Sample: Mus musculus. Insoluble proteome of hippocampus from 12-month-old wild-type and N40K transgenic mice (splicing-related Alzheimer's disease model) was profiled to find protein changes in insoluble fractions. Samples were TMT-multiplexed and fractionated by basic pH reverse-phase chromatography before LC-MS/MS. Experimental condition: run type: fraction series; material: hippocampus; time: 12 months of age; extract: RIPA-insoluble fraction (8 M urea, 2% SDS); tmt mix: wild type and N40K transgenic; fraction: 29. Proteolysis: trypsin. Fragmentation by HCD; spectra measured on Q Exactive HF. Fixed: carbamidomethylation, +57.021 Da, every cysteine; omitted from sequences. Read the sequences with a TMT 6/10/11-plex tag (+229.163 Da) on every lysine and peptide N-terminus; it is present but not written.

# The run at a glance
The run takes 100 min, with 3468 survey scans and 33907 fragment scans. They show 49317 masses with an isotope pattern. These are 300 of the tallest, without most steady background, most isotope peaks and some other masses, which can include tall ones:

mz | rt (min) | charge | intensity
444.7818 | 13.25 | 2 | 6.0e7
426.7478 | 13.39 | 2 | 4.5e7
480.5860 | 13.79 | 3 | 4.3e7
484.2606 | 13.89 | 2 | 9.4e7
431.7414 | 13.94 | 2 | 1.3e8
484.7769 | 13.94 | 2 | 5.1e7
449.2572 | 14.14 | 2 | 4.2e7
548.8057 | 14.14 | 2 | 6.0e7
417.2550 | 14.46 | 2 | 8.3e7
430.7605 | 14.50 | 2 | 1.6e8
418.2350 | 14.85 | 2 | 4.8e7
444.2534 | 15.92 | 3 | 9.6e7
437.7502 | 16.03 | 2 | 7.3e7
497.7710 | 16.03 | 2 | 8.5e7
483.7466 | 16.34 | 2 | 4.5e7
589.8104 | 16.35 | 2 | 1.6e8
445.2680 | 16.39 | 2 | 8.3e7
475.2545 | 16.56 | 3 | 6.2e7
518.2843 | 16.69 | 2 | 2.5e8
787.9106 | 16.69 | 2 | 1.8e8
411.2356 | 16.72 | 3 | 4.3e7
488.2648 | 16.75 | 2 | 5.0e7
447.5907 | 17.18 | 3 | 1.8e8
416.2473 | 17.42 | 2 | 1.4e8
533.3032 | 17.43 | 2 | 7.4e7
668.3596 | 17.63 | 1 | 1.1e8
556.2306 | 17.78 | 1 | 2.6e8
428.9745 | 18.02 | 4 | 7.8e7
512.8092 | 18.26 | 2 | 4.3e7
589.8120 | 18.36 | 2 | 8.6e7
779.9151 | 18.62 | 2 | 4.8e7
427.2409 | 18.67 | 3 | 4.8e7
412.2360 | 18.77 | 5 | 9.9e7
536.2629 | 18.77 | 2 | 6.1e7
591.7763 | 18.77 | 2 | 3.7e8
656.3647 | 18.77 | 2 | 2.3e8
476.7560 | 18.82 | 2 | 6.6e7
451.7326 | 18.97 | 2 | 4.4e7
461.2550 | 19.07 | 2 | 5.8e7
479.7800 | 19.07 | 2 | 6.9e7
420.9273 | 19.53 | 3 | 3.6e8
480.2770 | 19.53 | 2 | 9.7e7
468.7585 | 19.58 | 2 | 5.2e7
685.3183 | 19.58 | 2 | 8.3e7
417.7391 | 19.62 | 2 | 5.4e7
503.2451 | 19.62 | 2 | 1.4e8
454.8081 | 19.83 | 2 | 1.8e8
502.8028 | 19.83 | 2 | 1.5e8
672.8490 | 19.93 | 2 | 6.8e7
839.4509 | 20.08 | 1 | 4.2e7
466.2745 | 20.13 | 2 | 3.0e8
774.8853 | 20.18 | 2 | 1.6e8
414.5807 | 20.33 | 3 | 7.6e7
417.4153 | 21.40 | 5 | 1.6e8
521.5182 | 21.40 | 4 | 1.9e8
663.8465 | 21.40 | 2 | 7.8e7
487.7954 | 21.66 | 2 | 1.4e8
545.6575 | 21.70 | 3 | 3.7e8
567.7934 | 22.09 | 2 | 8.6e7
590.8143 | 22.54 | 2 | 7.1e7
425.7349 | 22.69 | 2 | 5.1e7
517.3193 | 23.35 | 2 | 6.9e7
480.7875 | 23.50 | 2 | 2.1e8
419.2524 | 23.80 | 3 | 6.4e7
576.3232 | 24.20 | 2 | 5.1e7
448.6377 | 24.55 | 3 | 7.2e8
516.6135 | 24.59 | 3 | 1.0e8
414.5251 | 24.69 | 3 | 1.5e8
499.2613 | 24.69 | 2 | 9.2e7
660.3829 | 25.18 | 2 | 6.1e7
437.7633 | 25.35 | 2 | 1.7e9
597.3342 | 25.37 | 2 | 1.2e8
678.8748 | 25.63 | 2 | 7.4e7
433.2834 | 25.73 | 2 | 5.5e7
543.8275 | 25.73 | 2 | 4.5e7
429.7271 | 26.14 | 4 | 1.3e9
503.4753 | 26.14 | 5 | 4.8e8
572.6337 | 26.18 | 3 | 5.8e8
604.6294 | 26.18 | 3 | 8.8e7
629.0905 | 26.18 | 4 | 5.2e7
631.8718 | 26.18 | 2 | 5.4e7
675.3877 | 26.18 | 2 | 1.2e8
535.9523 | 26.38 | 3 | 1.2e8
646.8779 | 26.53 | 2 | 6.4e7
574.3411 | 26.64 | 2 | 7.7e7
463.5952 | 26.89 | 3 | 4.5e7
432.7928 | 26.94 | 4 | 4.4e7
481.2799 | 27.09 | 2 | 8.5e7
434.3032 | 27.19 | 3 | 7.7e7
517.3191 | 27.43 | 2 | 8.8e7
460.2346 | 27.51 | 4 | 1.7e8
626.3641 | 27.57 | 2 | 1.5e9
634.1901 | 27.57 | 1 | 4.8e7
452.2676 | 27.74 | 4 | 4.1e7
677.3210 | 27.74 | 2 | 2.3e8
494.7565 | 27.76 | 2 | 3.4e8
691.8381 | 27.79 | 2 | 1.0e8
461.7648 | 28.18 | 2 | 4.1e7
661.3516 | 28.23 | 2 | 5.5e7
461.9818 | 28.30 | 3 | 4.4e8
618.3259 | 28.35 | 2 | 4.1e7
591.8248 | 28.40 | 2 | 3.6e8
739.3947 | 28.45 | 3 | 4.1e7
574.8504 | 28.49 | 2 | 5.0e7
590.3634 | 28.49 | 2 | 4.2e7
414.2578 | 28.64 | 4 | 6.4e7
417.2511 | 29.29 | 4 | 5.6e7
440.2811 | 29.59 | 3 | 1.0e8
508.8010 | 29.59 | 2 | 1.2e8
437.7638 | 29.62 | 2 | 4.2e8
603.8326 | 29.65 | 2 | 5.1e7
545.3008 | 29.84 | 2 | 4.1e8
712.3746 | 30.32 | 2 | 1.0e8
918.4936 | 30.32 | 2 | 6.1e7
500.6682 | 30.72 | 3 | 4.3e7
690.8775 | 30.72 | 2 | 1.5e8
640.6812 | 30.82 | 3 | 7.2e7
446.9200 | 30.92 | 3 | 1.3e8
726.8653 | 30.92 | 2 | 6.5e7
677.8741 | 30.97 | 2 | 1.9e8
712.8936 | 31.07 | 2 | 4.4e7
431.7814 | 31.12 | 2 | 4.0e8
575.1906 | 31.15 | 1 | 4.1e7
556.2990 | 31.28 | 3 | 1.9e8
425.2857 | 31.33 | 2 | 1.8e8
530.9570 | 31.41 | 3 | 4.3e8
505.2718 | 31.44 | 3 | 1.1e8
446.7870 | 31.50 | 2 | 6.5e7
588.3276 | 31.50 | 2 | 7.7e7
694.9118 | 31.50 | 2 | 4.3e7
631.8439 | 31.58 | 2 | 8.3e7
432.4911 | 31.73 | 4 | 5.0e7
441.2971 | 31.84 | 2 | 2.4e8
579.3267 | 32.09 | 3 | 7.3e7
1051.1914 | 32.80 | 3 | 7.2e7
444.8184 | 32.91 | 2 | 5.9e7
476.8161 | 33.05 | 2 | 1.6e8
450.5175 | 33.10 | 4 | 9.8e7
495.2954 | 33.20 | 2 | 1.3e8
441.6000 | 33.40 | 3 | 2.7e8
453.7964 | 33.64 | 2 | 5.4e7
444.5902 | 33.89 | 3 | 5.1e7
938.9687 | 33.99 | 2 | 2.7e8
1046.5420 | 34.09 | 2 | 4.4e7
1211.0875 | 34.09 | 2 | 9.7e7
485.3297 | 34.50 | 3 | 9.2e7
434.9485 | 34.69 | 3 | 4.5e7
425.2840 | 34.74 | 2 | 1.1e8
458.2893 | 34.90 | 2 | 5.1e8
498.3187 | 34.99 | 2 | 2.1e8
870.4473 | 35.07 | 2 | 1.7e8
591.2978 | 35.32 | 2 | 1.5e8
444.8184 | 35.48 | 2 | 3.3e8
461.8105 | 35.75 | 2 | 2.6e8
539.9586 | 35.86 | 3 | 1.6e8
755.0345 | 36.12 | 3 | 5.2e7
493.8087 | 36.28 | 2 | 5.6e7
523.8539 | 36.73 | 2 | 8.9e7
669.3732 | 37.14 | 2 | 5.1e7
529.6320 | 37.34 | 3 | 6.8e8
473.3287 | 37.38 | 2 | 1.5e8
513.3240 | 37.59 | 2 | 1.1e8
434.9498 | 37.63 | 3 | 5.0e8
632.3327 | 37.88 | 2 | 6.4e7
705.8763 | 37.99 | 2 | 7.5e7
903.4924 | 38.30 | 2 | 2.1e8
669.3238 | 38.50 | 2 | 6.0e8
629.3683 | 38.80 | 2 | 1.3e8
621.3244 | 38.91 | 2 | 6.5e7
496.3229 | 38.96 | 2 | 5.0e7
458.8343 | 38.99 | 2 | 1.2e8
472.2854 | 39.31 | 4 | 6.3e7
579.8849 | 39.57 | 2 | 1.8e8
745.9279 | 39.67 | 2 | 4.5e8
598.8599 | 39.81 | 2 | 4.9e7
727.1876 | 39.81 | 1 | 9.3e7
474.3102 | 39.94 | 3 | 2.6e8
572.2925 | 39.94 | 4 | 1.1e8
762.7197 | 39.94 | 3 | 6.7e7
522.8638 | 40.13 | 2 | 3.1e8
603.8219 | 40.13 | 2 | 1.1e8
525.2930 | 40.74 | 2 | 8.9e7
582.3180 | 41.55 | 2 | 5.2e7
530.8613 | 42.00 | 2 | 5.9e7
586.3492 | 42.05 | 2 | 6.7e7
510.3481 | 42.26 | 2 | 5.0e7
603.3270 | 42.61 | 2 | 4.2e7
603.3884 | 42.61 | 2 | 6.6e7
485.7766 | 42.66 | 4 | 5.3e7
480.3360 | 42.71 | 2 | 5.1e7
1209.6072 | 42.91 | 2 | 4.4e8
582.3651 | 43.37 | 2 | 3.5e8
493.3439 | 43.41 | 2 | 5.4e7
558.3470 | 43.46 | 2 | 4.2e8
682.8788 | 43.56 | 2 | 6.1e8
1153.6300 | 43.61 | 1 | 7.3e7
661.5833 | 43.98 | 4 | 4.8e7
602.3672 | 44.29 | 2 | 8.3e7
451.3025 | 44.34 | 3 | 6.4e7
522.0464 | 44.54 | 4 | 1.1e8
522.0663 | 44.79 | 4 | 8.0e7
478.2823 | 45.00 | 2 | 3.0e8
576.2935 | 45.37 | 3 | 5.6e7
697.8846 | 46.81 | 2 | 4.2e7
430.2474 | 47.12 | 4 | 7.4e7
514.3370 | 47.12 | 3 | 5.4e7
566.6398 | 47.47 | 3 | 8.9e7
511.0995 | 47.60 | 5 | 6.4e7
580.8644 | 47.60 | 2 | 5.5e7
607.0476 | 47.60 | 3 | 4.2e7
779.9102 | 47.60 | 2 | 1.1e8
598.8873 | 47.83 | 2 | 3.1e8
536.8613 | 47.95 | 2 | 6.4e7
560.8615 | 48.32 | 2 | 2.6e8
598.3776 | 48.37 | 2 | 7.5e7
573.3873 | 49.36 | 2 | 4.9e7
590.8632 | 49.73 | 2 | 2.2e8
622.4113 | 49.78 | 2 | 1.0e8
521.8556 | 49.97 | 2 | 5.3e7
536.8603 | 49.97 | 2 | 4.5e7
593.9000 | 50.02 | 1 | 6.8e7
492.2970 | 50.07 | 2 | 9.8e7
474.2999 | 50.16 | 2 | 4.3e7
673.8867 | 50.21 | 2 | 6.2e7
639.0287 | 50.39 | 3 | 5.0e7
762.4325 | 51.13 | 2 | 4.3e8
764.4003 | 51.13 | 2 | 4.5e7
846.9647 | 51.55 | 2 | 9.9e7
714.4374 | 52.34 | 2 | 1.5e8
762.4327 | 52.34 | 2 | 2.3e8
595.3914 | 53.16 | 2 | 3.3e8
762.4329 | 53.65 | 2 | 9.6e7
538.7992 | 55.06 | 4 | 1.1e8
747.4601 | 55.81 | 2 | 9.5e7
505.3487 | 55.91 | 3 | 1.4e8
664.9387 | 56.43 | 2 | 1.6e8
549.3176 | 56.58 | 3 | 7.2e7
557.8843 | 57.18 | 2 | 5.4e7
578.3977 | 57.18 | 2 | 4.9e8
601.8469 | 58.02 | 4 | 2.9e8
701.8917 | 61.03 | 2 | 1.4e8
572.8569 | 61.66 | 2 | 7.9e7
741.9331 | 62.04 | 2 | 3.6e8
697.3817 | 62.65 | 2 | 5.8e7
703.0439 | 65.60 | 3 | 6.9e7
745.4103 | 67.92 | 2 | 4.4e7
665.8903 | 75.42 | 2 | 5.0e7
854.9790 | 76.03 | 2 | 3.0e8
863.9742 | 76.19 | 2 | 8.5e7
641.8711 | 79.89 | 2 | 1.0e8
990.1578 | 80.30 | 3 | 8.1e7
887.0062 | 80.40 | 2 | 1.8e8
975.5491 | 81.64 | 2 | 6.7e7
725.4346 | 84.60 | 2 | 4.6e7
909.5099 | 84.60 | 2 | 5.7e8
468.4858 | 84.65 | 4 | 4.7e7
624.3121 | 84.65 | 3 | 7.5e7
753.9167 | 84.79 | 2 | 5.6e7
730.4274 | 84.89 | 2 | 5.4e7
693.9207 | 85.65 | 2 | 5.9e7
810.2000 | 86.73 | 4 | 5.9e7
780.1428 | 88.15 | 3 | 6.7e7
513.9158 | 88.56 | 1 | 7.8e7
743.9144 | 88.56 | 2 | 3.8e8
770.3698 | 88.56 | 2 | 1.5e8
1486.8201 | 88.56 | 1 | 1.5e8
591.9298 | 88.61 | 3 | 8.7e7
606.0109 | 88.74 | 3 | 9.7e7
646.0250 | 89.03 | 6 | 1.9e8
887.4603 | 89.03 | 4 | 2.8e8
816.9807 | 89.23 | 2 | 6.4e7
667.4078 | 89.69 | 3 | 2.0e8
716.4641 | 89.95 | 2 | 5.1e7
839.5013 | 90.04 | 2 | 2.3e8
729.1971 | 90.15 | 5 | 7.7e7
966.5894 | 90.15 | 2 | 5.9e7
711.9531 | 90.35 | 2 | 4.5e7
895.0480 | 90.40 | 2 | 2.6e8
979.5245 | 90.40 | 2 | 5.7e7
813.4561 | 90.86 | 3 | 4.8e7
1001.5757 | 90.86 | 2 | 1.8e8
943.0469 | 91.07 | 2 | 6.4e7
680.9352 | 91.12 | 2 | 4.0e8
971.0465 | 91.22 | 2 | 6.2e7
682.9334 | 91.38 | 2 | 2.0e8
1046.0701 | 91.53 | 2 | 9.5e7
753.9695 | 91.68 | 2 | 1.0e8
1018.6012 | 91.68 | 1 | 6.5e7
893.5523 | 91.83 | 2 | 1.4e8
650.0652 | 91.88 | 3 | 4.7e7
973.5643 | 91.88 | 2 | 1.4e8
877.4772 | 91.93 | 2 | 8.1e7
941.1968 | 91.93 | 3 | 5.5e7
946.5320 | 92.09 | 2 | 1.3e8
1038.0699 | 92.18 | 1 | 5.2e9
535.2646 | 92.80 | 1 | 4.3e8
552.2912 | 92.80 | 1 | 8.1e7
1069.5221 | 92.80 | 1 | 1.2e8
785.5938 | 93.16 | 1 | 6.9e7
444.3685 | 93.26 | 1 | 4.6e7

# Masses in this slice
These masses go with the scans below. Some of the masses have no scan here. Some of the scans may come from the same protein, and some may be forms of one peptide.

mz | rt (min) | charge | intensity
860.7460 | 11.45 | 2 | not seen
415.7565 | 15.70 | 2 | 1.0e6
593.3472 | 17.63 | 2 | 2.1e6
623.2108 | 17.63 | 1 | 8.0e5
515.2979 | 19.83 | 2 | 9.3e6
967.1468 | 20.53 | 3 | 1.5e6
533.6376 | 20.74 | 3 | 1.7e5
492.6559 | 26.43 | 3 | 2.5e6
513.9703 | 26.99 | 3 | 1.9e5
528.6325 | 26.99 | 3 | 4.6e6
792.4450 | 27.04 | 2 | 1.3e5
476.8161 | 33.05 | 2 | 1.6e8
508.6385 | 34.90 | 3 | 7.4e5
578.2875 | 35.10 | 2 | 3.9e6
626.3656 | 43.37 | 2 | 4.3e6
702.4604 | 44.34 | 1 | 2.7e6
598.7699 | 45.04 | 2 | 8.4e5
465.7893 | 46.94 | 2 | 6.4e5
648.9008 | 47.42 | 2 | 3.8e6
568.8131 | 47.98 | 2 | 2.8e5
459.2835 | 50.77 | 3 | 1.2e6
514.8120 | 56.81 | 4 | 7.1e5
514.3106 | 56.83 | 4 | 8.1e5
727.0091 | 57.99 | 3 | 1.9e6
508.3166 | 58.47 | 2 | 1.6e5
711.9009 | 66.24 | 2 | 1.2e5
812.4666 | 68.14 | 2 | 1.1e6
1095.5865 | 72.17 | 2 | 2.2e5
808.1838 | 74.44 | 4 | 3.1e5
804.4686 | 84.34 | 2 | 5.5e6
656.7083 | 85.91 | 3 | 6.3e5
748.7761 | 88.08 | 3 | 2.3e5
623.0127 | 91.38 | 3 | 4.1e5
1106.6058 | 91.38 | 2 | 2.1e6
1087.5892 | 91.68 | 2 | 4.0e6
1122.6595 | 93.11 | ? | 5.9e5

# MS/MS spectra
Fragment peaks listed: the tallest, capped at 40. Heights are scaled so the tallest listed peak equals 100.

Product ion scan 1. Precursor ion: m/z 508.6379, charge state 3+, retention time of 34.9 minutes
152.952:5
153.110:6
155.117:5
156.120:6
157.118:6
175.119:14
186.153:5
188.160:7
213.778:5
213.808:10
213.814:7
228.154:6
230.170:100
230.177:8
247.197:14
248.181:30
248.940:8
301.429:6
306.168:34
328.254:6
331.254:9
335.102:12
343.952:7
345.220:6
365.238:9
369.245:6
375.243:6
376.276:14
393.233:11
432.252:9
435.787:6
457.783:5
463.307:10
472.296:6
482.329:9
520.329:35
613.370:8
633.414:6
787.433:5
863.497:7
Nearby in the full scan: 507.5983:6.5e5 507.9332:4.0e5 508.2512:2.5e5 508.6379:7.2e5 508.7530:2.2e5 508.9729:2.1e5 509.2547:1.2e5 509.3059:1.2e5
Ion assignments: cleaved tag 230.170, y1 376.276, y2 463.307, b2-NH3 482.329, y3 520.329, b3-NH3 613.370, y4 633.414, b5-NH3 787.433
Interpretation: RLMSSSLGSK, probability 90%

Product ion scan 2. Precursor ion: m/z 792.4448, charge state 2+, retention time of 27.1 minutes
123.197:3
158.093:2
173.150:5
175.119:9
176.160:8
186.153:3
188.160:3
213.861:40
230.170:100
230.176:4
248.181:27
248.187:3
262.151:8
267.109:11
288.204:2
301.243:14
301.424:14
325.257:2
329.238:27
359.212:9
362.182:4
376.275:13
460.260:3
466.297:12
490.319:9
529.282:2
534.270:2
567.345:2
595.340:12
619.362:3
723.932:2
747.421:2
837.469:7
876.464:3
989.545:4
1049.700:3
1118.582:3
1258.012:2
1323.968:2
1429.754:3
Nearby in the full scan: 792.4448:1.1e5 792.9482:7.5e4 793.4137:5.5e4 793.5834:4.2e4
Ion assignments: cleaved tag 230.170, a1 301.243, b1 329.238, y1 376.275, b2 466.297, y2 490.319, a3 567.345, b3 595.340, y3 619.362, y4 747.421, b5 837.469, y5 876.464, y6 989.545, y7 1118.582
Interpretation: VHELEQQ(deam)NK, probability 95%

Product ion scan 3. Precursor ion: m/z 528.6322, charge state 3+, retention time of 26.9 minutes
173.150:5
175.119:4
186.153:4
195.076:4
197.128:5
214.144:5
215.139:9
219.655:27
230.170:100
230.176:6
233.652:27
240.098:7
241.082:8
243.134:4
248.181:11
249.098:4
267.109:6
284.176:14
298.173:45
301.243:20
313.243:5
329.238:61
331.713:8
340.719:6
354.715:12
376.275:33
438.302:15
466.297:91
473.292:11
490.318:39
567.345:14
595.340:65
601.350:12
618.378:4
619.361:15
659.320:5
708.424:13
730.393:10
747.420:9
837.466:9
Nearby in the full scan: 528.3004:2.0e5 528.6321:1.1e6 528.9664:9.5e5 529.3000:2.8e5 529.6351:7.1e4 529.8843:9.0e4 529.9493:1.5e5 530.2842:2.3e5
The same neutral mass as scan 2, at another charge and at about the same time. Shared peaks include scan 2's b1, b2, b3, b5, y1, y2, y3 and y4.
Ion assignments: int. EL-CO 215.139, cleaved tag 230.170, b2^2+ 233.652, int. EL 243.134, int. HE-H2O 249.098, int. HE 267.109, b3^2+ 298.173, a1 301.243, b1 329.238, b4^2+ 354.715, y1 376.275, a2 438.302, b2 466.297, y2-NH3 473.292, y2 490.318, a3 567.345, b3 595.340, y3-H2O 601.350, y3 619.361, b4 708.424, y4-NH3 730.393, y4 747.420, b5 837.466
Interpretation: VHELEQQ(deam)NK, probability 95%; VHELEQ(deam)QNK, probability 5%

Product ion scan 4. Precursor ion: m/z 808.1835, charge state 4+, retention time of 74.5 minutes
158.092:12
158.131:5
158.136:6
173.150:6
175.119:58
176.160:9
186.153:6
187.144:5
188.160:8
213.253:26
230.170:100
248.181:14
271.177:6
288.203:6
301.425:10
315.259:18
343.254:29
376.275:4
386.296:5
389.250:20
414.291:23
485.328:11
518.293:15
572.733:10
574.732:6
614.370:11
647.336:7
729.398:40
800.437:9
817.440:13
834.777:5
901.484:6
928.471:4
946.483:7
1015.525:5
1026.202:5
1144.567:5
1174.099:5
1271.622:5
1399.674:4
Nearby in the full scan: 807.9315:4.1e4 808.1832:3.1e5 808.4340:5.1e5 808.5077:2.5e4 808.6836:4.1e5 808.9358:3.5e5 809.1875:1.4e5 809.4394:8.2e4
Ion assignments: y1-NH3 158.092, y1 175.119, cleaved tag 230.170, y2-NH3 271.177, y2 288.203, a1 315.259, b1 343.254, a2 386.296, y3 389.250, b2 414.291, b3 485.328, y4 518.293, b4 614.370, y5 647.336, b5 729.398, b6 800.437, y7 817.440, b7 901.484, y8-H2O 928.471, y8 946.483, b8 1015.525, b9 1144.567, y11-NH3 1271.622, y12-NH3 1399.674
Interpretation: LAAEDATNEKQALQGEREGLEETLR, probability 99%

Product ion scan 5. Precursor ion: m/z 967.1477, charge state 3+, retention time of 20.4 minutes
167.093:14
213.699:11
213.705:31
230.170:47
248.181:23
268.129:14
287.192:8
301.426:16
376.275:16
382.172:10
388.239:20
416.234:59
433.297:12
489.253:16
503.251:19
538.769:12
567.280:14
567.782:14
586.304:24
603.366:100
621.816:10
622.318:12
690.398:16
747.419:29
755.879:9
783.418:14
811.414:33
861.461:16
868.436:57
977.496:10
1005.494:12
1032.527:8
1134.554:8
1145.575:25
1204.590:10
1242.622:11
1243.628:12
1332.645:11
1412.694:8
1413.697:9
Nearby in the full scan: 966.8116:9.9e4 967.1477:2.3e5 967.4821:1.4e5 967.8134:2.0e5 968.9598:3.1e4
Ion assignments: cleaved tag 230.170, y1 376.275, y2 433.297, y18^2+ 1204.590, b8 1242.622, b8 isotope 1243.628
Interpretation: CTYINM(ox)LTFTLDRAEFEDGK via the M+1 peak, probability 35%; CTYIN(deam)M(ox)LTFTLDRAEFEDGK, probability 15%; another sequence or form, probability 50%

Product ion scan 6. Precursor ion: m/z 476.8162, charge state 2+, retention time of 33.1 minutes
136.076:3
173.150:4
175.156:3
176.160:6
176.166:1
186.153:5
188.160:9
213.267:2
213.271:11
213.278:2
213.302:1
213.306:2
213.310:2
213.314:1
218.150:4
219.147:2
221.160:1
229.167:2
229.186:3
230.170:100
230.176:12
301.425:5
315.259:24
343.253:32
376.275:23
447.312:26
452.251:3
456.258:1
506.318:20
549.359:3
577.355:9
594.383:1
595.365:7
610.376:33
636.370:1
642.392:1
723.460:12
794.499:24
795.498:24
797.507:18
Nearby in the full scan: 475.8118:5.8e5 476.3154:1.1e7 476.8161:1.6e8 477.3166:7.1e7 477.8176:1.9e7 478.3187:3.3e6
Ion assignments: none made
Interpretation: none found

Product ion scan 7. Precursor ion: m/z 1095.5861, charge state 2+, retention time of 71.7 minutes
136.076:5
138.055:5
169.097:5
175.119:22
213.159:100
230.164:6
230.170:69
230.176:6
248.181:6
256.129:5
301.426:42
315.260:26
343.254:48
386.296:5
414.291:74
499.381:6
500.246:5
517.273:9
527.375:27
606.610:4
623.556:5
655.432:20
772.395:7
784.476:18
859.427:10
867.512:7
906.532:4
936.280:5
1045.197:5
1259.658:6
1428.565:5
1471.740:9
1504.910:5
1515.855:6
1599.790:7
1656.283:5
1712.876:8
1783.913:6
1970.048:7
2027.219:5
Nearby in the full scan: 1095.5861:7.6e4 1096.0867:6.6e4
Ion assignments: int. AP 169.097, y1 175.119, cleaved tag 230.170, int. PSA 256.129, a1 315.260, b1 343.254, a2 386.296, b2 414.291, a3 499.381, y5-NH3 500.246, y5 517.273, b3 527.375, b4 655.432, y8 772.395, b5 784.476, y9 859.427, b6-CH4SO 867.512, y13 1259.658, y15-CH4SO 1471.740, y16-CH4SO 1599.790, y17-CH4SO 1712.876, y18-CH4SO 1783.913
Interpretation: LAIQEM(ox)VSLTSPSAPASSR, probability 99%

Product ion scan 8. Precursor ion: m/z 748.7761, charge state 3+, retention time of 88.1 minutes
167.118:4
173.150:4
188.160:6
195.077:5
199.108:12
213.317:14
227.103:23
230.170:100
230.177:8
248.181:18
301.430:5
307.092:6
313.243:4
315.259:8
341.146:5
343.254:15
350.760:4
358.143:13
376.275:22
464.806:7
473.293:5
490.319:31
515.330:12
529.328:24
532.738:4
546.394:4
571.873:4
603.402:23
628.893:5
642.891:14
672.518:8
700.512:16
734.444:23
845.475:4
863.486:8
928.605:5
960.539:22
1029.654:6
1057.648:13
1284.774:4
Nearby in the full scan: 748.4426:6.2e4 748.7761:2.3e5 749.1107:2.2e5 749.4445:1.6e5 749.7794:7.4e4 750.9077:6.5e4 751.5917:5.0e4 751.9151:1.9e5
Ion assignments: int. PE-CO 199.108, int. PE 227.103, cleaved tag 230.170, a1 315.259, int. NPE 341.146, b1 343.254, b2^2+ 350.760, int. PME 358.143, y1 376.275, b4^2+ 464.806, y2-NH3 473.293, y2 490.319, b5^2+ 529.328, y3 603.402, b7^2+ 642.891, a2 672.518, b2 700.512, y4 734.444, y5-H2O 845.475, y5 863.486, b4 928.605, y6 960.539, a5 1029.654, b5 1057.648, b7 1284.774
Interpretation: LKPMEINPEMLNK, probability 99%

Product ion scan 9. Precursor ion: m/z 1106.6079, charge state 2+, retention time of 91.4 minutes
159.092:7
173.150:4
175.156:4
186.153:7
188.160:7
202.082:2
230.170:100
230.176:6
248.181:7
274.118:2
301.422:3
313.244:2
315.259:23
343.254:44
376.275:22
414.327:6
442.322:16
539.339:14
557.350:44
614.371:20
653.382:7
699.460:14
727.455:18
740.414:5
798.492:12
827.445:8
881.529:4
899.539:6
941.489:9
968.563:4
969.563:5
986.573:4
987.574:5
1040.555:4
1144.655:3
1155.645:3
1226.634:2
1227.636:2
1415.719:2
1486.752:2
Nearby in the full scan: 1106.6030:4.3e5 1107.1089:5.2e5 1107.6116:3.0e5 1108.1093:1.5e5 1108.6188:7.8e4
Ion assignments: immonium W 159.092, int. NS 202.082, cleaved tag 230.170, int. SW 274.118, a1 315.259, b1 343.254, y1 376.275, a2 414.327, b2 442.322, y2 539.339, b3 557.350, b4 614.371, y3 653.382, a5 699.460, b5 727.455, y4 740.414, b6 798.492, y5 827.445, b7-H2O 881.529, b7 899.539, y6 941.489, b8-H2O 968.563, b8-H2O isotope 969.563, b8 986.573, y7 1040.555, y8 1226.634, y8 isotope 1227.636
Interpretation: LVDGLATSWVNSSNYK, probability 99%

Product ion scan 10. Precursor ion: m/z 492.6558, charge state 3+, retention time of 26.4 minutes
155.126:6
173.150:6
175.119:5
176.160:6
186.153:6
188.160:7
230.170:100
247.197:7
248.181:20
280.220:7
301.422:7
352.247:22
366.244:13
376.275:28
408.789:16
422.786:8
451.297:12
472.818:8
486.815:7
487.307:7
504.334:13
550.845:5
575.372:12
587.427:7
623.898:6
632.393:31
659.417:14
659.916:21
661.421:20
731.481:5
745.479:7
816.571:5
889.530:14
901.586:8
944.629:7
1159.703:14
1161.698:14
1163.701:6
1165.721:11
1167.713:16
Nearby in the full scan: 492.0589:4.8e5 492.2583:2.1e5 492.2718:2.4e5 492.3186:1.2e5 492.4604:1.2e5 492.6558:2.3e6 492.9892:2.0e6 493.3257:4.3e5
Ion assignments: cleaved tag 230.170, b3^2+ 366.244, y1 376.275, b4^2+ 422.786, b5^2+ 451.297, b6^2+ 486.815, y2-NH3 487.307, y2 504.334, b7^2+ 550.845, y3 575.372, b1 587.427, y4 632.393, b3 731.481, y5 745.479, y7 889.530, b5 901.586
Interpretation: KGSLGAQK, probability 99%

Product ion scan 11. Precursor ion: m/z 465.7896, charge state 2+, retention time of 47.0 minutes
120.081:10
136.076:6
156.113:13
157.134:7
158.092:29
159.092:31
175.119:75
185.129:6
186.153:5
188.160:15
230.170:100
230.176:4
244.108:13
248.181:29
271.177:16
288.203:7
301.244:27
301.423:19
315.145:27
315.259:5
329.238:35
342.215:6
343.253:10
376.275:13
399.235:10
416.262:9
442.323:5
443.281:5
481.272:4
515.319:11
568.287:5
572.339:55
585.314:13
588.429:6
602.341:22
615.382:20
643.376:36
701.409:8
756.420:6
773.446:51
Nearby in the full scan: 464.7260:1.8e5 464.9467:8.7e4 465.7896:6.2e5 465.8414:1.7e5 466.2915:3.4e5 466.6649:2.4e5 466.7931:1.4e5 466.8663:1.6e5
Ion assignments: none made
Interpretation: unassigned

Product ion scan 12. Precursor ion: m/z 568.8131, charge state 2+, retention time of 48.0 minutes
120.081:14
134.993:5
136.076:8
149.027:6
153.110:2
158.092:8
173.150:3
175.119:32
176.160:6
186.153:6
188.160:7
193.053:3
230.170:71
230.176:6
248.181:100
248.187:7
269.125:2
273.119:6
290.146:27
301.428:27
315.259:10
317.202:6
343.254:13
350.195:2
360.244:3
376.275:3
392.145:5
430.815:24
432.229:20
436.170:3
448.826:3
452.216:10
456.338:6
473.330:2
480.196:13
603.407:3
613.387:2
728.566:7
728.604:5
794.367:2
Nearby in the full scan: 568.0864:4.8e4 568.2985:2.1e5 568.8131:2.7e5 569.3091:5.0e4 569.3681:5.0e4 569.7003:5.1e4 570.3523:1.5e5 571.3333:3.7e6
Ion assignments: immonium F 120.081, y1-NH3 158.092, y1 175.119, cleaved tag 230.170, y2-NH3 273.119, y2 290.146, a1 315.259, b1 343.254, int. FED 392.145, b2 456.338, b3 603.407, y6 794.367
Interpretation: IIFEDDR, probability 70%; another sequence or form, probability 30%

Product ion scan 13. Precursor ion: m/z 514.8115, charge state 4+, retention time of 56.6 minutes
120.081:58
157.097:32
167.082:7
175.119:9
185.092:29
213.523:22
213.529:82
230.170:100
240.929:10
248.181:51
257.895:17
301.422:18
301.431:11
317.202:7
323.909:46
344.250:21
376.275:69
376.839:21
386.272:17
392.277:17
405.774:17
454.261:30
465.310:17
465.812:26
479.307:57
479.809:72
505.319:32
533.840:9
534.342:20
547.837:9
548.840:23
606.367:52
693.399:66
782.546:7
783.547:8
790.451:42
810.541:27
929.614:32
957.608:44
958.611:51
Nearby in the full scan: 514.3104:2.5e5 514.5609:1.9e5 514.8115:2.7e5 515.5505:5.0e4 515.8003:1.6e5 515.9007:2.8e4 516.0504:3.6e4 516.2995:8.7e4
Ion assignments: immonium F 120.081, cleaved tag 230.170, y1 376.275, b1 386.272, b5^2+ 405.774, b2-H2O 465.310, b6^2+ 479.307, b6^2+ isotope 479.809, y2 505.319, b7^2+ 547.837, y3 606.367, y4 693.399, a5 782.546, a5 isotope 783.547, y5 790.451, b5 810.541, a6 929.614, b6 957.608, b6 isotope 958.611
Interpretation: RPLTLFHAVPSTEK via the M+2 peak, probability 99%

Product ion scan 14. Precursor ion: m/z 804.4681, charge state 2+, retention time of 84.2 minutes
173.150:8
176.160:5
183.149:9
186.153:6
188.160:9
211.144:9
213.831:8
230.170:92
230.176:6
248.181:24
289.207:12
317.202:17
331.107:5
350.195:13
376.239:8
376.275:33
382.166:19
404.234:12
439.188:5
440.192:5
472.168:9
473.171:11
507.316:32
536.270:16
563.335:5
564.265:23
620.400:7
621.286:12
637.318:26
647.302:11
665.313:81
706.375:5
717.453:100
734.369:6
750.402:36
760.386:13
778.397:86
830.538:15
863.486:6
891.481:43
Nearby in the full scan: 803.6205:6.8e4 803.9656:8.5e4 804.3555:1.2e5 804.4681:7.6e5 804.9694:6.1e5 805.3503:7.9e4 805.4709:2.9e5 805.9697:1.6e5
Ion assignments: int. IP-CO 183.149, int. IP 211.144, cleaved tag 230.170, a1 289.207, b1 317.202, a2 376.239, y1 376.275, b2 404.234, y2 507.316, a3 536.270, b3 564.265, y3 620.400, a4 637.318, b4-H2O 647.302, b4 665.313, y4 717.453, a5 750.402, b5-H2O 760.386, b5 778.397, y5 830.538, a6 863.486, b6 891.481
Interpretation: SSCTIIPLMK, probability 99%

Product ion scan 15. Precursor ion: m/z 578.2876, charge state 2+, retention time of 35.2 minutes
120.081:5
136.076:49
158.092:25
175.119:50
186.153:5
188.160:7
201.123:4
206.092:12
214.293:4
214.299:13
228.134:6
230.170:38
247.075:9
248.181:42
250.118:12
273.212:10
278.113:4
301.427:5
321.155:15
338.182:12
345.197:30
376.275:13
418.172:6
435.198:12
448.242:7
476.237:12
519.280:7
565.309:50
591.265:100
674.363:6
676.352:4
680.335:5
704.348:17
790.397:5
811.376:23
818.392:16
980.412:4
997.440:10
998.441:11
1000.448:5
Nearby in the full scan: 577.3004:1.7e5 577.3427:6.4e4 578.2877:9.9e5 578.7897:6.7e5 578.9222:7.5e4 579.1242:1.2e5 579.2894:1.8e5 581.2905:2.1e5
Ion assignments: immonium Y 136.076, y1-NH3 158.092, y1 175.119, int. LN 228.134, cleaved tag 230.170, int. MD 247.075, int. NY-CO 250.118, int. NY 278.113, y2-NH3 321.155, y2 338.182, b1 345.197, y3-NH3 435.198, a2 448.242, b2 476.237, y4 565.309, b3 591.265, a4 676.352, y5 680.335, b4 704.348, a5 790.397, y6 811.376, b5 818.392
Interpretation: DMDLNYR, probability 99%

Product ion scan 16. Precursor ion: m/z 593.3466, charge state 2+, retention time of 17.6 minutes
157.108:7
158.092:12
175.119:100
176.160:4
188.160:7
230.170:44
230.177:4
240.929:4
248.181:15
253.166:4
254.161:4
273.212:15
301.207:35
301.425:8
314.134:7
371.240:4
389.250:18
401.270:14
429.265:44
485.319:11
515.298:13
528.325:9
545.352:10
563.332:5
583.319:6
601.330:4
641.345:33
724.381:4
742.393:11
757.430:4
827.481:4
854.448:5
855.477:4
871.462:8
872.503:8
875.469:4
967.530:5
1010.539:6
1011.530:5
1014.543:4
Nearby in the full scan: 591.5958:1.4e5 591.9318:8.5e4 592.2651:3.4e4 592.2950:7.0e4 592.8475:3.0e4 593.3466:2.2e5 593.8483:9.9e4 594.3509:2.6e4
Ion assignments: y1-H2O 157.108, y1-NH3 158.092, y1 175.119, cleaved tag 230.170, a1 273.212, b1 301.207, int. PDT 314.134, int. TLR 371.240, a2 401.270, b2 429.265, y4-NH3 528.325, y4 545.352, int. PDTLR 583.319, b4 641.345, b5-H2O 724.381, b5 742.393, y6 757.430, a6 827.481, b6 855.477
Interpretation: AQPDTLRR, probability 90%

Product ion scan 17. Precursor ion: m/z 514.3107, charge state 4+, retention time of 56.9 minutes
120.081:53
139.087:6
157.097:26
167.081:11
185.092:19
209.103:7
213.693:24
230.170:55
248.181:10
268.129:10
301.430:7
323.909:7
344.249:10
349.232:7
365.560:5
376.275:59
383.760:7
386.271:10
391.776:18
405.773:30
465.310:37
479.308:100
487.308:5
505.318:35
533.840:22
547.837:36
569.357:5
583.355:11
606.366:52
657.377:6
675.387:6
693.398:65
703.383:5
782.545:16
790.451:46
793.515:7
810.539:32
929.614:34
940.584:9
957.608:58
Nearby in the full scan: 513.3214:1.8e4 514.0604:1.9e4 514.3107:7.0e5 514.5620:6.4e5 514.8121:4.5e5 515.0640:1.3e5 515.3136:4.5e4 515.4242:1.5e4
Ion assignments: immonium F 120.081, int. PS-CO 157.097, int. PS-H2O 167.081, int. PS 185.092, int. HA 209.103, cleaved tag 230.170, b4^2+ 349.232, b7^3+ 365.560, y1 376.275, b1 386.271, b5^2+ 405.773, b2-H2O 465.310, b6^2+ 479.308, y2-H2O 487.308, y2 505.318, b7^2+ 547.837, b8^2+ 583.355, y3 606.366, y4-H2O 675.387, y4 693.398, a5 782.545, y5 790.451, b5-NH3 793.515, b5 810.539, a6 929.614, b6-NH3 940.584, b6 957.608
Interpretation: RPLTLFHAVPSTEK, probability 99%

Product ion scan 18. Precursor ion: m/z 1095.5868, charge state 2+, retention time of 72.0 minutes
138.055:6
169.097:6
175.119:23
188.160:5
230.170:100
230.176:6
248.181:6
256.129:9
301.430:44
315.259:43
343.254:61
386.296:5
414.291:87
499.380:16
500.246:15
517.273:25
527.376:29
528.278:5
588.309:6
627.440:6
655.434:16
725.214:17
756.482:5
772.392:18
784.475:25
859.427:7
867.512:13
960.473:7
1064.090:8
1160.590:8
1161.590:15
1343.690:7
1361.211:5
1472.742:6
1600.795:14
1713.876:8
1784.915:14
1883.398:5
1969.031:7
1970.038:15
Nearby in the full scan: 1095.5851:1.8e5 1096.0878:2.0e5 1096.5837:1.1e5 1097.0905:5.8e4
Same precursor as scan 7 and at about the same time. The peaks in common include that scan's b2, b3, b4, b5, y1, y5, y8 and y9.
Ion assignments: int. AP 169.097, y1 175.119, cleaved tag 230.170, int. PSA 256.129, a1 315.259, b1 343.254, a2 386.296, b2 414.291, a3 499.380, y5-NH3 500.246, y5 517.273, b3 527.376, y11-H2O^2+ 528.278, y6 588.309, a4 627.440, b4 655.434, a5 756.482, y8 772.392, b5 784.475, y9 859.427, b6-CH4SO 867.512, y10 960.473, y12 1160.590
Interpretation: LAIQEM(ox)VSLTSPSAPASSR, probability 99%

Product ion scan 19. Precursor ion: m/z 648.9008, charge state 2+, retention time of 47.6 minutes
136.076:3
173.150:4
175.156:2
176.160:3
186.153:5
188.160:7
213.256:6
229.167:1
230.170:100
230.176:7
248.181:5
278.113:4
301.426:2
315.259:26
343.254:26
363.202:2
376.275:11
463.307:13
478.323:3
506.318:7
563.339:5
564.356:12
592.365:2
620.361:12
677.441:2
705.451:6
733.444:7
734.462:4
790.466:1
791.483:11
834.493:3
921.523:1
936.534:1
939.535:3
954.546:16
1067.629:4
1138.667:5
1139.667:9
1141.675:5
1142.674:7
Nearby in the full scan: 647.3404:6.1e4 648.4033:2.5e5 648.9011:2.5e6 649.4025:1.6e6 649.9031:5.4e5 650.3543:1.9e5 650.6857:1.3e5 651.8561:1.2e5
Ion assignments: immonium Y 136.076, cleaved tag 230.170, int. YGG 278.113, a1 315.259, b1 343.254, y1 376.275, y2 463.307, a2 478.323, b2 506.318, b3 563.339, y3 564.356, a4 592.365, b4 620.361, y4 677.441, a5 705.451, b5 733.444, y5 734.462, y6 791.483, b6 834.493, b7 921.523, y7-H2O 936.534, y7 954.546
Interpretation: IYGGLTSK, probability 99%

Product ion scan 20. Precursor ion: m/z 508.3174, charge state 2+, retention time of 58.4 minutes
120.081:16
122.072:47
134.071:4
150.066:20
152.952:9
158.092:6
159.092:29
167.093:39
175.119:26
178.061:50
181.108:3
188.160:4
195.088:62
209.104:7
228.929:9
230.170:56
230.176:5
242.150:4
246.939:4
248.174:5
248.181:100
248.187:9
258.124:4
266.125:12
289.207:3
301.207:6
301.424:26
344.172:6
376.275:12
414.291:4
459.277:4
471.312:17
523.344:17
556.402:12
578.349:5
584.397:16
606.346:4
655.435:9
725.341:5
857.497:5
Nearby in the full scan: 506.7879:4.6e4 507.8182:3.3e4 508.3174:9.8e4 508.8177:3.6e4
Ion assignments: y1-NH3 158.092, immonium W 159.092, y1 175.119, cleaved tag 230.170, b1 301.207, y2-NH3 344.172, b2 414.291, b3 471.312, a4 556.402, b4 584.397, b5 655.435
Interpretation: AIGLAWR, probability 98%

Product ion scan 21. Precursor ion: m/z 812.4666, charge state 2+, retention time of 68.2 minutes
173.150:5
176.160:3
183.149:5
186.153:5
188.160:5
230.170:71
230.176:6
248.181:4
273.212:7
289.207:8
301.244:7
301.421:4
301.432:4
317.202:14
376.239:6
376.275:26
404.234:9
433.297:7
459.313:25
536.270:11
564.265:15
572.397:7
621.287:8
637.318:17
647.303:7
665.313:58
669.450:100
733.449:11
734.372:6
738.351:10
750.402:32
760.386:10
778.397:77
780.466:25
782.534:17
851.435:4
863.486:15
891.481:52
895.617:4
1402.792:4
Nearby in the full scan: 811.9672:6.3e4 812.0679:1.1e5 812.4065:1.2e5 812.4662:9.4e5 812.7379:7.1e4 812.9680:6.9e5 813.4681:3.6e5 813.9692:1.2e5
Relative to scan 14, the neutral mass is about 16.00 Da heavier. Shared peaks include scan 14's b1, b2, b3, b4, b5, b6 and y1. Shifted by that mass: that scan's y4 to 733.449.
Ion assignments: cleaved tag 230.170, a1 289.207, b1 317.202, a2 376.239, y1 376.275, b2 404.234, y2-CH4SO 459.313, a3 536.270, b3 564.265, y3-CH4SO 572.397, a4 637.318, b4-H2O 647.303, b4 665.313, y4-CH4SO 669.450, y4 733.449, a5 750.402, b5-H2O 760.386, b5 778.397, precursor-CH4SO^2+ 780.466, y5-CH4SO 782.534, a6 863.486, b6 891.481, y6-CH4SO 895.617
Interpretation: SSCTIIPLM(ox)K, probability 99%

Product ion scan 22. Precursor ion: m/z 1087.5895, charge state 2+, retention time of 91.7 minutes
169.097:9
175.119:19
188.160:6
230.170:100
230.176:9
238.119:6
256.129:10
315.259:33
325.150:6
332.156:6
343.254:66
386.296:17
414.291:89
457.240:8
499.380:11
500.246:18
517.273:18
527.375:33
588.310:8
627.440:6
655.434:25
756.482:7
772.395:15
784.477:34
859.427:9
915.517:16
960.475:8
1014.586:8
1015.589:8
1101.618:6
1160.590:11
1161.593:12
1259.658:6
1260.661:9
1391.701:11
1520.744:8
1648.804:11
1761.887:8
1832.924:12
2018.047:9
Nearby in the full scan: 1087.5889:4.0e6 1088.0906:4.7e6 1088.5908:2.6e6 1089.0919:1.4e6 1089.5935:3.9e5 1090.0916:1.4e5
Against scan 7, the neutral mass is about 15.99 Da lighter. Shared peaks include that scan's b3, b4, b5, y1, y5, y8, y9 and y13.
Ion assignments: int. AP 169.097, y1 175.119, cleaved tag 230.170, int. PSA-H2O 238.119, int. PSA 256.129, a1 315.259, y3-NH3 332.156, b1 343.254, a2 386.296, b2 414.291, a3 499.380, y5-NH3 500.246, y5 517.273, b3 527.375, y6 588.310, a4 627.440, b4 655.434, a5 756.482, y8 772.395, b5 784.477, y9 859.427, b6 915.517, y10 960.475, b7 1014.586, b7 isotope 1015.589, b8 1101.618, y12 1160.590, y12 isotope 1161.593, y13 1259.658, y13 isotope 1260.661
Interpretation: LAIQEMVSLTSPSAPASSR, probability 99%

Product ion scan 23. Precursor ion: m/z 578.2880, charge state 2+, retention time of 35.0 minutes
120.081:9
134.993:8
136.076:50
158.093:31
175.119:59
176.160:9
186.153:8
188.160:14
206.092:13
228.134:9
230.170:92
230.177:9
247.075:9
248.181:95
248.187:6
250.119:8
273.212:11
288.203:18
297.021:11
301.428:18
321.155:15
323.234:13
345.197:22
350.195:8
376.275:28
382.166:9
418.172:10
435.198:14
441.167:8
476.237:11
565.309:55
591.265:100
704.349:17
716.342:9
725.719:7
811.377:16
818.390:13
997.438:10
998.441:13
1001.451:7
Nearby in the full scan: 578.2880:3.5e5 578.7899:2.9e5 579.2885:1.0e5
The same precursor as scan 15 and at about the same time. Recurring here: scan 15's b1, b2, b3, b4, b5, y1, y4 and y6.
Ion assignments: immonium Y 136.076, y1-NH3 158.093, y1 175.119, int. LN 228.134, cleaved tag 230.170, int. MD 247.075, y2-NH3 321.155, b1 345.197, y3-NH3 435.198, b2 476.237, y4 565.309, b3 591.265, b4 704.349, y6 811.377, b5 818.390
Interpretation: DMDLNYR, probability 99%

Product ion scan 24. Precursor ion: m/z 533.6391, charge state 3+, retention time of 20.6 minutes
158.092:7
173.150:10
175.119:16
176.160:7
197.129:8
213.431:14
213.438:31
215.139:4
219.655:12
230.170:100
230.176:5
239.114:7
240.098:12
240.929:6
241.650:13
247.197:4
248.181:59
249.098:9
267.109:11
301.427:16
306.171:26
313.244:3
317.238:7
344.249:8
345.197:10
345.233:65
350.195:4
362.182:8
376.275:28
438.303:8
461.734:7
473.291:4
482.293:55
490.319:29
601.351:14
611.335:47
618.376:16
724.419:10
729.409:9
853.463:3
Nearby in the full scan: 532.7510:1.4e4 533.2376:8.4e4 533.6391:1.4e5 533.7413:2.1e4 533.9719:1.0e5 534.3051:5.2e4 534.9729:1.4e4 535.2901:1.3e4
Ion assignments: cleaved tag 230.170, b2^2+ 241.650, b3^2+ 306.171, y1 376.275, y2-NH3 473.291, b2 482.293, y2 490.319, y3-NH3 601.351, b3 611.335, y3 618.376, b4 724.419, y4-NH3 729.409, b5 853.463
Interpretation: VH(ox)ELEQQNK, probability 25%; another sequence or form, probability 75%

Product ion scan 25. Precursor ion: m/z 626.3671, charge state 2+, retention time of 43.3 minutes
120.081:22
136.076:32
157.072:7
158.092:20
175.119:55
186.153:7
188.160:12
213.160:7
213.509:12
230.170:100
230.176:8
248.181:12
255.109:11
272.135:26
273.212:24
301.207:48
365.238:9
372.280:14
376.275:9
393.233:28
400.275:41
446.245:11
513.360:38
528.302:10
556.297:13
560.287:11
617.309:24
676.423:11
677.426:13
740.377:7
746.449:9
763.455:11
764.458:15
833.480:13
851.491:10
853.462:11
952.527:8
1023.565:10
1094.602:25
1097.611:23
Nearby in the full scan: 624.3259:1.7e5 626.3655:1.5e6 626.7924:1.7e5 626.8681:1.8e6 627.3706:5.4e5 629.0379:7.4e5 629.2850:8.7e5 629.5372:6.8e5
Ion assignments: immonium Y 136.076, y1-NH3 158.092, y1 175.119, int. VL 213.160, cleaved tag 230.170, y2-NH3 272.135, a1 273.212, b1 301.207, a2 372.280, b2 400.275, b3 513.360, b4 676.423, b5 763.455
Interpretation: AVLYSSLNR, probability 99%

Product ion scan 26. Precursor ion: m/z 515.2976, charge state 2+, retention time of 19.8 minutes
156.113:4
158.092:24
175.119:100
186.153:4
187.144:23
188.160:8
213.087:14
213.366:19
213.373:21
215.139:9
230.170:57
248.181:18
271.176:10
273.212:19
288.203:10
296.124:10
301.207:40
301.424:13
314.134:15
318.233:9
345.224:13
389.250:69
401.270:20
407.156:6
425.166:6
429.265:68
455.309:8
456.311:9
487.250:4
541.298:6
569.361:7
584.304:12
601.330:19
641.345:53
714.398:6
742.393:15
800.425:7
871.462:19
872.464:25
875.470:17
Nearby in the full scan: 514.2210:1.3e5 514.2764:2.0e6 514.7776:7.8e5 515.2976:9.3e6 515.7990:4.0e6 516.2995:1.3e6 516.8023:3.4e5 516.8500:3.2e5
Against scan 16, the neutral mass is about 156.10 Da lighter. Shared peaks include that scan's b1, b2, b4, b5 and y1. Shifted by that mass: scan 16's y4 to 389.250 (y3 here), y6 to 601.330 (y5 here).
Ion assignments: y1-NH3 158.092, y1 175.119, int. TL-CO 187.144, int. PD 213.087, int. TL 215.139, cleaved tag 230.170, y2-NH3 271.176, a1 273.212, y2 288.203, int. PDT-H2O 296.124, b1 301.207, int. PDT 314.134, y3 389.250, a2 401.270, b2 429.265, y4-NH3 487.250, y5-NH3 584.304, y5 601.330, b4 641.345, a5 714.398, b5 742.393
Interpretation: AQPDTLR, probability 98%

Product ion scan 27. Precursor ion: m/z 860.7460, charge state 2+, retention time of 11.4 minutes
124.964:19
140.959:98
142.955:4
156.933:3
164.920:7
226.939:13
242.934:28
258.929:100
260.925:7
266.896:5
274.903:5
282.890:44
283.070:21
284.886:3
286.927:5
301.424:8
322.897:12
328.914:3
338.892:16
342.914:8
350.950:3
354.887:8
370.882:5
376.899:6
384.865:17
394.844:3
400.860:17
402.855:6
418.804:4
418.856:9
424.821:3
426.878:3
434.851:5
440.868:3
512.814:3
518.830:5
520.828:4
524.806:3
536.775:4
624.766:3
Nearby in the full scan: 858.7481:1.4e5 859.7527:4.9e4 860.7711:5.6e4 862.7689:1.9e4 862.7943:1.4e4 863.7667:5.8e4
Ion assignments: none made
Interpretation: not identified

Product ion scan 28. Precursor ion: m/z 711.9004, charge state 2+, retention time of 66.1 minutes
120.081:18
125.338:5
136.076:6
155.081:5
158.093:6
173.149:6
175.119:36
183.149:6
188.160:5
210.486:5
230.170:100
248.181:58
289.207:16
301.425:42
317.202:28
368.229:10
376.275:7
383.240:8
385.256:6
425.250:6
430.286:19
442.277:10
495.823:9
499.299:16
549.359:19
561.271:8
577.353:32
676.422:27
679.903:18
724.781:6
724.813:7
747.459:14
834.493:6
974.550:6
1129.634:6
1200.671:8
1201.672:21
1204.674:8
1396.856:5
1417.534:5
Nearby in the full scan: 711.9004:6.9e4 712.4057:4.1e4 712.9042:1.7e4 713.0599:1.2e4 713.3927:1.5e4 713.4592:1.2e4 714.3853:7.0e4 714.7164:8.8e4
Ion assignments: immonium F 120.081, int. GP 155.081, y1-NH3 158.093, y1 175.119, cleaved tag 230.170, a1 289.207, b1 317.202, y3-NH3 368.229, y3 385.256, y4-NH3 425.250, b2 430.286, y4 442.277, a3 549.359, b3 577.353, b4 676.422, precursor-CH4SO^2+ 679.903, b5 747.459, b6 834.493, b8-CH4SO 974.550
Interpretation: SLFVASM(ox)GPLR, probability 99%

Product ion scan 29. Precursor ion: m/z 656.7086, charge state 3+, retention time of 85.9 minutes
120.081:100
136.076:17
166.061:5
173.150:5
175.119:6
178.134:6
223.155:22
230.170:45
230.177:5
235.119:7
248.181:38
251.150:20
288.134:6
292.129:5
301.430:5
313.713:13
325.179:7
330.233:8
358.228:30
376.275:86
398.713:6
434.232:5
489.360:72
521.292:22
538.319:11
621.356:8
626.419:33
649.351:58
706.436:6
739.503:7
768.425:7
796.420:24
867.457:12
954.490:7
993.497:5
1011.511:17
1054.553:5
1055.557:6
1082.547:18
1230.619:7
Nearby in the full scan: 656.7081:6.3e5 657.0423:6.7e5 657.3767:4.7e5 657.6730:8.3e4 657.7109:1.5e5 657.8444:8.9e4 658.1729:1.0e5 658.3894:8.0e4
Ion assignments: immonium F 120.081, immonium Y 136.076, int. LH-CO 223.155, cleaved tag 230.170, int. LH 251.150, int. YQ 292.129, y3^2+ 313.713, a1 330.233, b1 358.228, y1 376.275, y2 489.360, b2 521.292, a3 621.356, y3 626.419, b3 649.351, y4 739.503, a4 768.425, b4 796.420, b5 867.457, b6 954.490, b7-H2O 993.497, b7 1011.511, a8 1054.553, a8 isotope 1055.557, b8 1082.547
Interpretation: QYQFASGAFLHIK, probability 99%

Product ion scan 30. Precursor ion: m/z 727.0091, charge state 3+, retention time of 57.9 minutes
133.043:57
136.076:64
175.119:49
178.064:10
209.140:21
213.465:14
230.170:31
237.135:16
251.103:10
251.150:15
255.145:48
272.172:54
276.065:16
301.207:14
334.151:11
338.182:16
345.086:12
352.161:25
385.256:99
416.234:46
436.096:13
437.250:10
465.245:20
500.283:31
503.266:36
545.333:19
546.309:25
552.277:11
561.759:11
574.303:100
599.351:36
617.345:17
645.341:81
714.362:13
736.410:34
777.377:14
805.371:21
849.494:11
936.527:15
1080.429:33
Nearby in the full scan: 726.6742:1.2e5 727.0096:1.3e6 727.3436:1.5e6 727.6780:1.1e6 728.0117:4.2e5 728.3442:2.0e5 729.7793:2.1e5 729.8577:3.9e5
Ion assignments: immonium C(cam) 133.043, immonium Y 136.076, y1 175.119, int. HV-CO 209.140, cleaved tag 230.170, int. HV 237.135, int. YS 251.103, int. LH 251.150, y2-NH3 255.145, y2 272.172, int. CD 276.065, b1 301.207, int. SLH 338.182, int. HVD 352.161, y3 385.256, b2 416.234, int. CCD 436.096, int. SLHV 437.250, int. LHVD 465.245, y4 500.283, b3 503.266, a4 546.309, b4 574.303, y5 599.351, a5 617.345, b5 645.341, y6 736.410, a6 777.377, b6 805.371, y7 849.494, y8 936.527, b8 1080.429
Interpretation: ADSAACCDYSLHVDIPR, probability 99%

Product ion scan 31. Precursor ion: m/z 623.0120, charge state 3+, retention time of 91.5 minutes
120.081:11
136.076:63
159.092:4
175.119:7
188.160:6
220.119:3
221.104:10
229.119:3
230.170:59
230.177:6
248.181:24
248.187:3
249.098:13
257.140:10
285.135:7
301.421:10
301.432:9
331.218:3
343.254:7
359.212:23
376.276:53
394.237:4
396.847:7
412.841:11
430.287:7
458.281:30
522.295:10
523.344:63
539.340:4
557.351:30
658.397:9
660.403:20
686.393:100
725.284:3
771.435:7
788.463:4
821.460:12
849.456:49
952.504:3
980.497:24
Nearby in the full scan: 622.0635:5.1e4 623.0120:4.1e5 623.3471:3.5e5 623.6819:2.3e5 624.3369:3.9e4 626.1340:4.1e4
Ion assignments: immonium F 120.081, immonium Y 136.076, int. VE 229.119, cleaved tag 230.170, int. HF-CO 257.140, int. HF 285.135, a1 331.218, b1 359.212, y1 376.276, a2 430.287, b2 458.281, y2 523.344, b3-H2O 539.340, b3 557.351, a4 658.397, y3 660.403, b4 686.393, y4-NH3 771.435, y4 788.463, a5 821.460, b5 849.456, a6 952.504, b6 980.497
Interpretation: EVVEYMVQHFK, probability 99%

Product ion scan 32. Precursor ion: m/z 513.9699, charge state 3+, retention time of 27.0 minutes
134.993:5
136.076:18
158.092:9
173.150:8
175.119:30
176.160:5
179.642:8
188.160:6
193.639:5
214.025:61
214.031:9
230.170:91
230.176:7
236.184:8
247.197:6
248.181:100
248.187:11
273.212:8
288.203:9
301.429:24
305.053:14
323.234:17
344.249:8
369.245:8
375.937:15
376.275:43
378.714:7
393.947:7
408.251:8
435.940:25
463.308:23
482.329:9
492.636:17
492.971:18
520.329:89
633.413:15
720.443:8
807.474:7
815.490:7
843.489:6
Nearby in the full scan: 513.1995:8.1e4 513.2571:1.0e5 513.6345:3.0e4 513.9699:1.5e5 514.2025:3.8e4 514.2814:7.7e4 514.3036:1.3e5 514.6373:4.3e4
Compared with scan 1, this peptide measures about 16.00 Da heavier. The peaks in common include that scan's y1, y2, y3 and y4.
Ion assignments: b1^2+ 193.639, cleaved tag 230.170, y1 376.275, y2 463.308, b2-NH3 482.329, precursor-CH4SO^3+ 492.636, precursor-CH4SO^3+ isotope 492.971, y3 520.329, y4 633.413, y5 720.443, y6 807.474, b6-CH4SO 843.489
Interpretation: RLM(ox)SSSLGSK, probability 99%

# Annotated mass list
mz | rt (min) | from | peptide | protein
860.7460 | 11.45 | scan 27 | unlabelled | -
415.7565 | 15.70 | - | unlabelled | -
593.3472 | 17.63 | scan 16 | AQPDTLRR | Rhog
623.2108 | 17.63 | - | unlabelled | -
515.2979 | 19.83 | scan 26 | AQPDTLR | Rhog
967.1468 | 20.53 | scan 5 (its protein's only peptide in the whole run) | CTYINM(ox)LTFTLDRAEFEDGK via the M+1 peak (only a guess) | Sema4c, if the peptide is right (rests on one peptide)
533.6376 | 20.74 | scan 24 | VH(ox)ELEQQNK (only a guess) | Nefl, if the peptide is right
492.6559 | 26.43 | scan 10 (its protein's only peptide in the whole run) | KGSLGAQK | Arfgap3 (rests on one peptide)
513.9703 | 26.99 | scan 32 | RLM(ox)SSSLGSK | Clasp1
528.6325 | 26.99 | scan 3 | VHELEQQ(deam)NK (site uncertain) | Nefl
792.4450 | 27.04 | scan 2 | VHELEQQ(deam)NK | Nefl
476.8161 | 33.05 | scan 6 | unlabelled | -
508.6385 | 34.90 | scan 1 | RLMSSSLGSK | Clasp1
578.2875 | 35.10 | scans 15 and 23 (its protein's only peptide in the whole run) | DMDLNYR | Btbd9 (rests on one peptide)
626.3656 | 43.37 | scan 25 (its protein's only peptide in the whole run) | AVLYSSLNR | Elfn2 (rests on one peptide)
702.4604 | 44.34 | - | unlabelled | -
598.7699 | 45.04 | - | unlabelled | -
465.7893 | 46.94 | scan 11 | unlabelled | -
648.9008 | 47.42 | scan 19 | IYGGLTSK | Pdcd6ip
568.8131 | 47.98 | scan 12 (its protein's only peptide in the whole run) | IIFEDDR (uncertain) | Hint1, if the peptide is right (rests on one peptide)
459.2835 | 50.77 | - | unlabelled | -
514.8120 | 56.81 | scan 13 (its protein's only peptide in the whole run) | RPLTLFHAVPSTEK via the M+2 peak | Arhgap26 (rests on one peptide)
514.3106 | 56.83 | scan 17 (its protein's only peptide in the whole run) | RPLTLFHAVPSTEK | Arhgap26 (rests on one peptide)
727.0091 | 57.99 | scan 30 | ADSAACCDYSLHVDIPR | Dpysl4
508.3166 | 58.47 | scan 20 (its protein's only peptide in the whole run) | AIGLAWR | Ptprj (rests on one peptide)
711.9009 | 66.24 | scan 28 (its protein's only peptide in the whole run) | SLFVASM(ox)GPLR | RIKEN cDNA B630019K06 gene (Q7TNS5) (rests on one peptide)
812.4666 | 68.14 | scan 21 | SSCTIIPLM(ox)K | Fasn
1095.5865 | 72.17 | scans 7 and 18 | LAIQEM(ox)VSLTSPSAPASSR | Ppfia3
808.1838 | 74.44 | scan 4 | LAAEDATNEKQALQGEREGLEETLR | Nefl
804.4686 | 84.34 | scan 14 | SSCTIIPLMK | Fasn
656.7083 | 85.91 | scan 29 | QYQFASGAFLHIK | Pdcd6ip
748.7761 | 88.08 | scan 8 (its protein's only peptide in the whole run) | LKPMEINPEMLNK | Uchl1 (rests on one peptide)
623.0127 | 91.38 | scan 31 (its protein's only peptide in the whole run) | EVVEYMVQHFK | Ago1 (rests on one peptide)
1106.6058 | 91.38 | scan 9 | LVDGLATSWVNSSNYK | Clasp1
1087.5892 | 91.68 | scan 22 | LAIQEMVSLTSPSAPASSR | Ppfia3
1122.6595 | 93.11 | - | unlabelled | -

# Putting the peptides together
- Scans 1, 9 and 32: 2 peptides of CLIP-associating protein 1 (Clasp1, Q80TV8). These scans cover residues 50-65 and 277-286 of its 1535 residues.
- Scans 2, 3 and 4: 2 peptides of Neurofilament light polypeptide (Nefl, P08551). These scans cover residues 108-116 and 148-172 of its 543 residues. Scan 24 may belong here too.
- Scans 16 and 26: 2 peptides of Rho-related GTP-binding protein RhoG (Rhog, P84096). These scans cover residues 121-128 of its 191 residues.
- Scans 19 and 29: 2 peptides of Programmed cell death 6-interacting protein (Pdcd6ip, Q9WU78). These scans cover residues 152-164 and 607-614 of its 869 residues.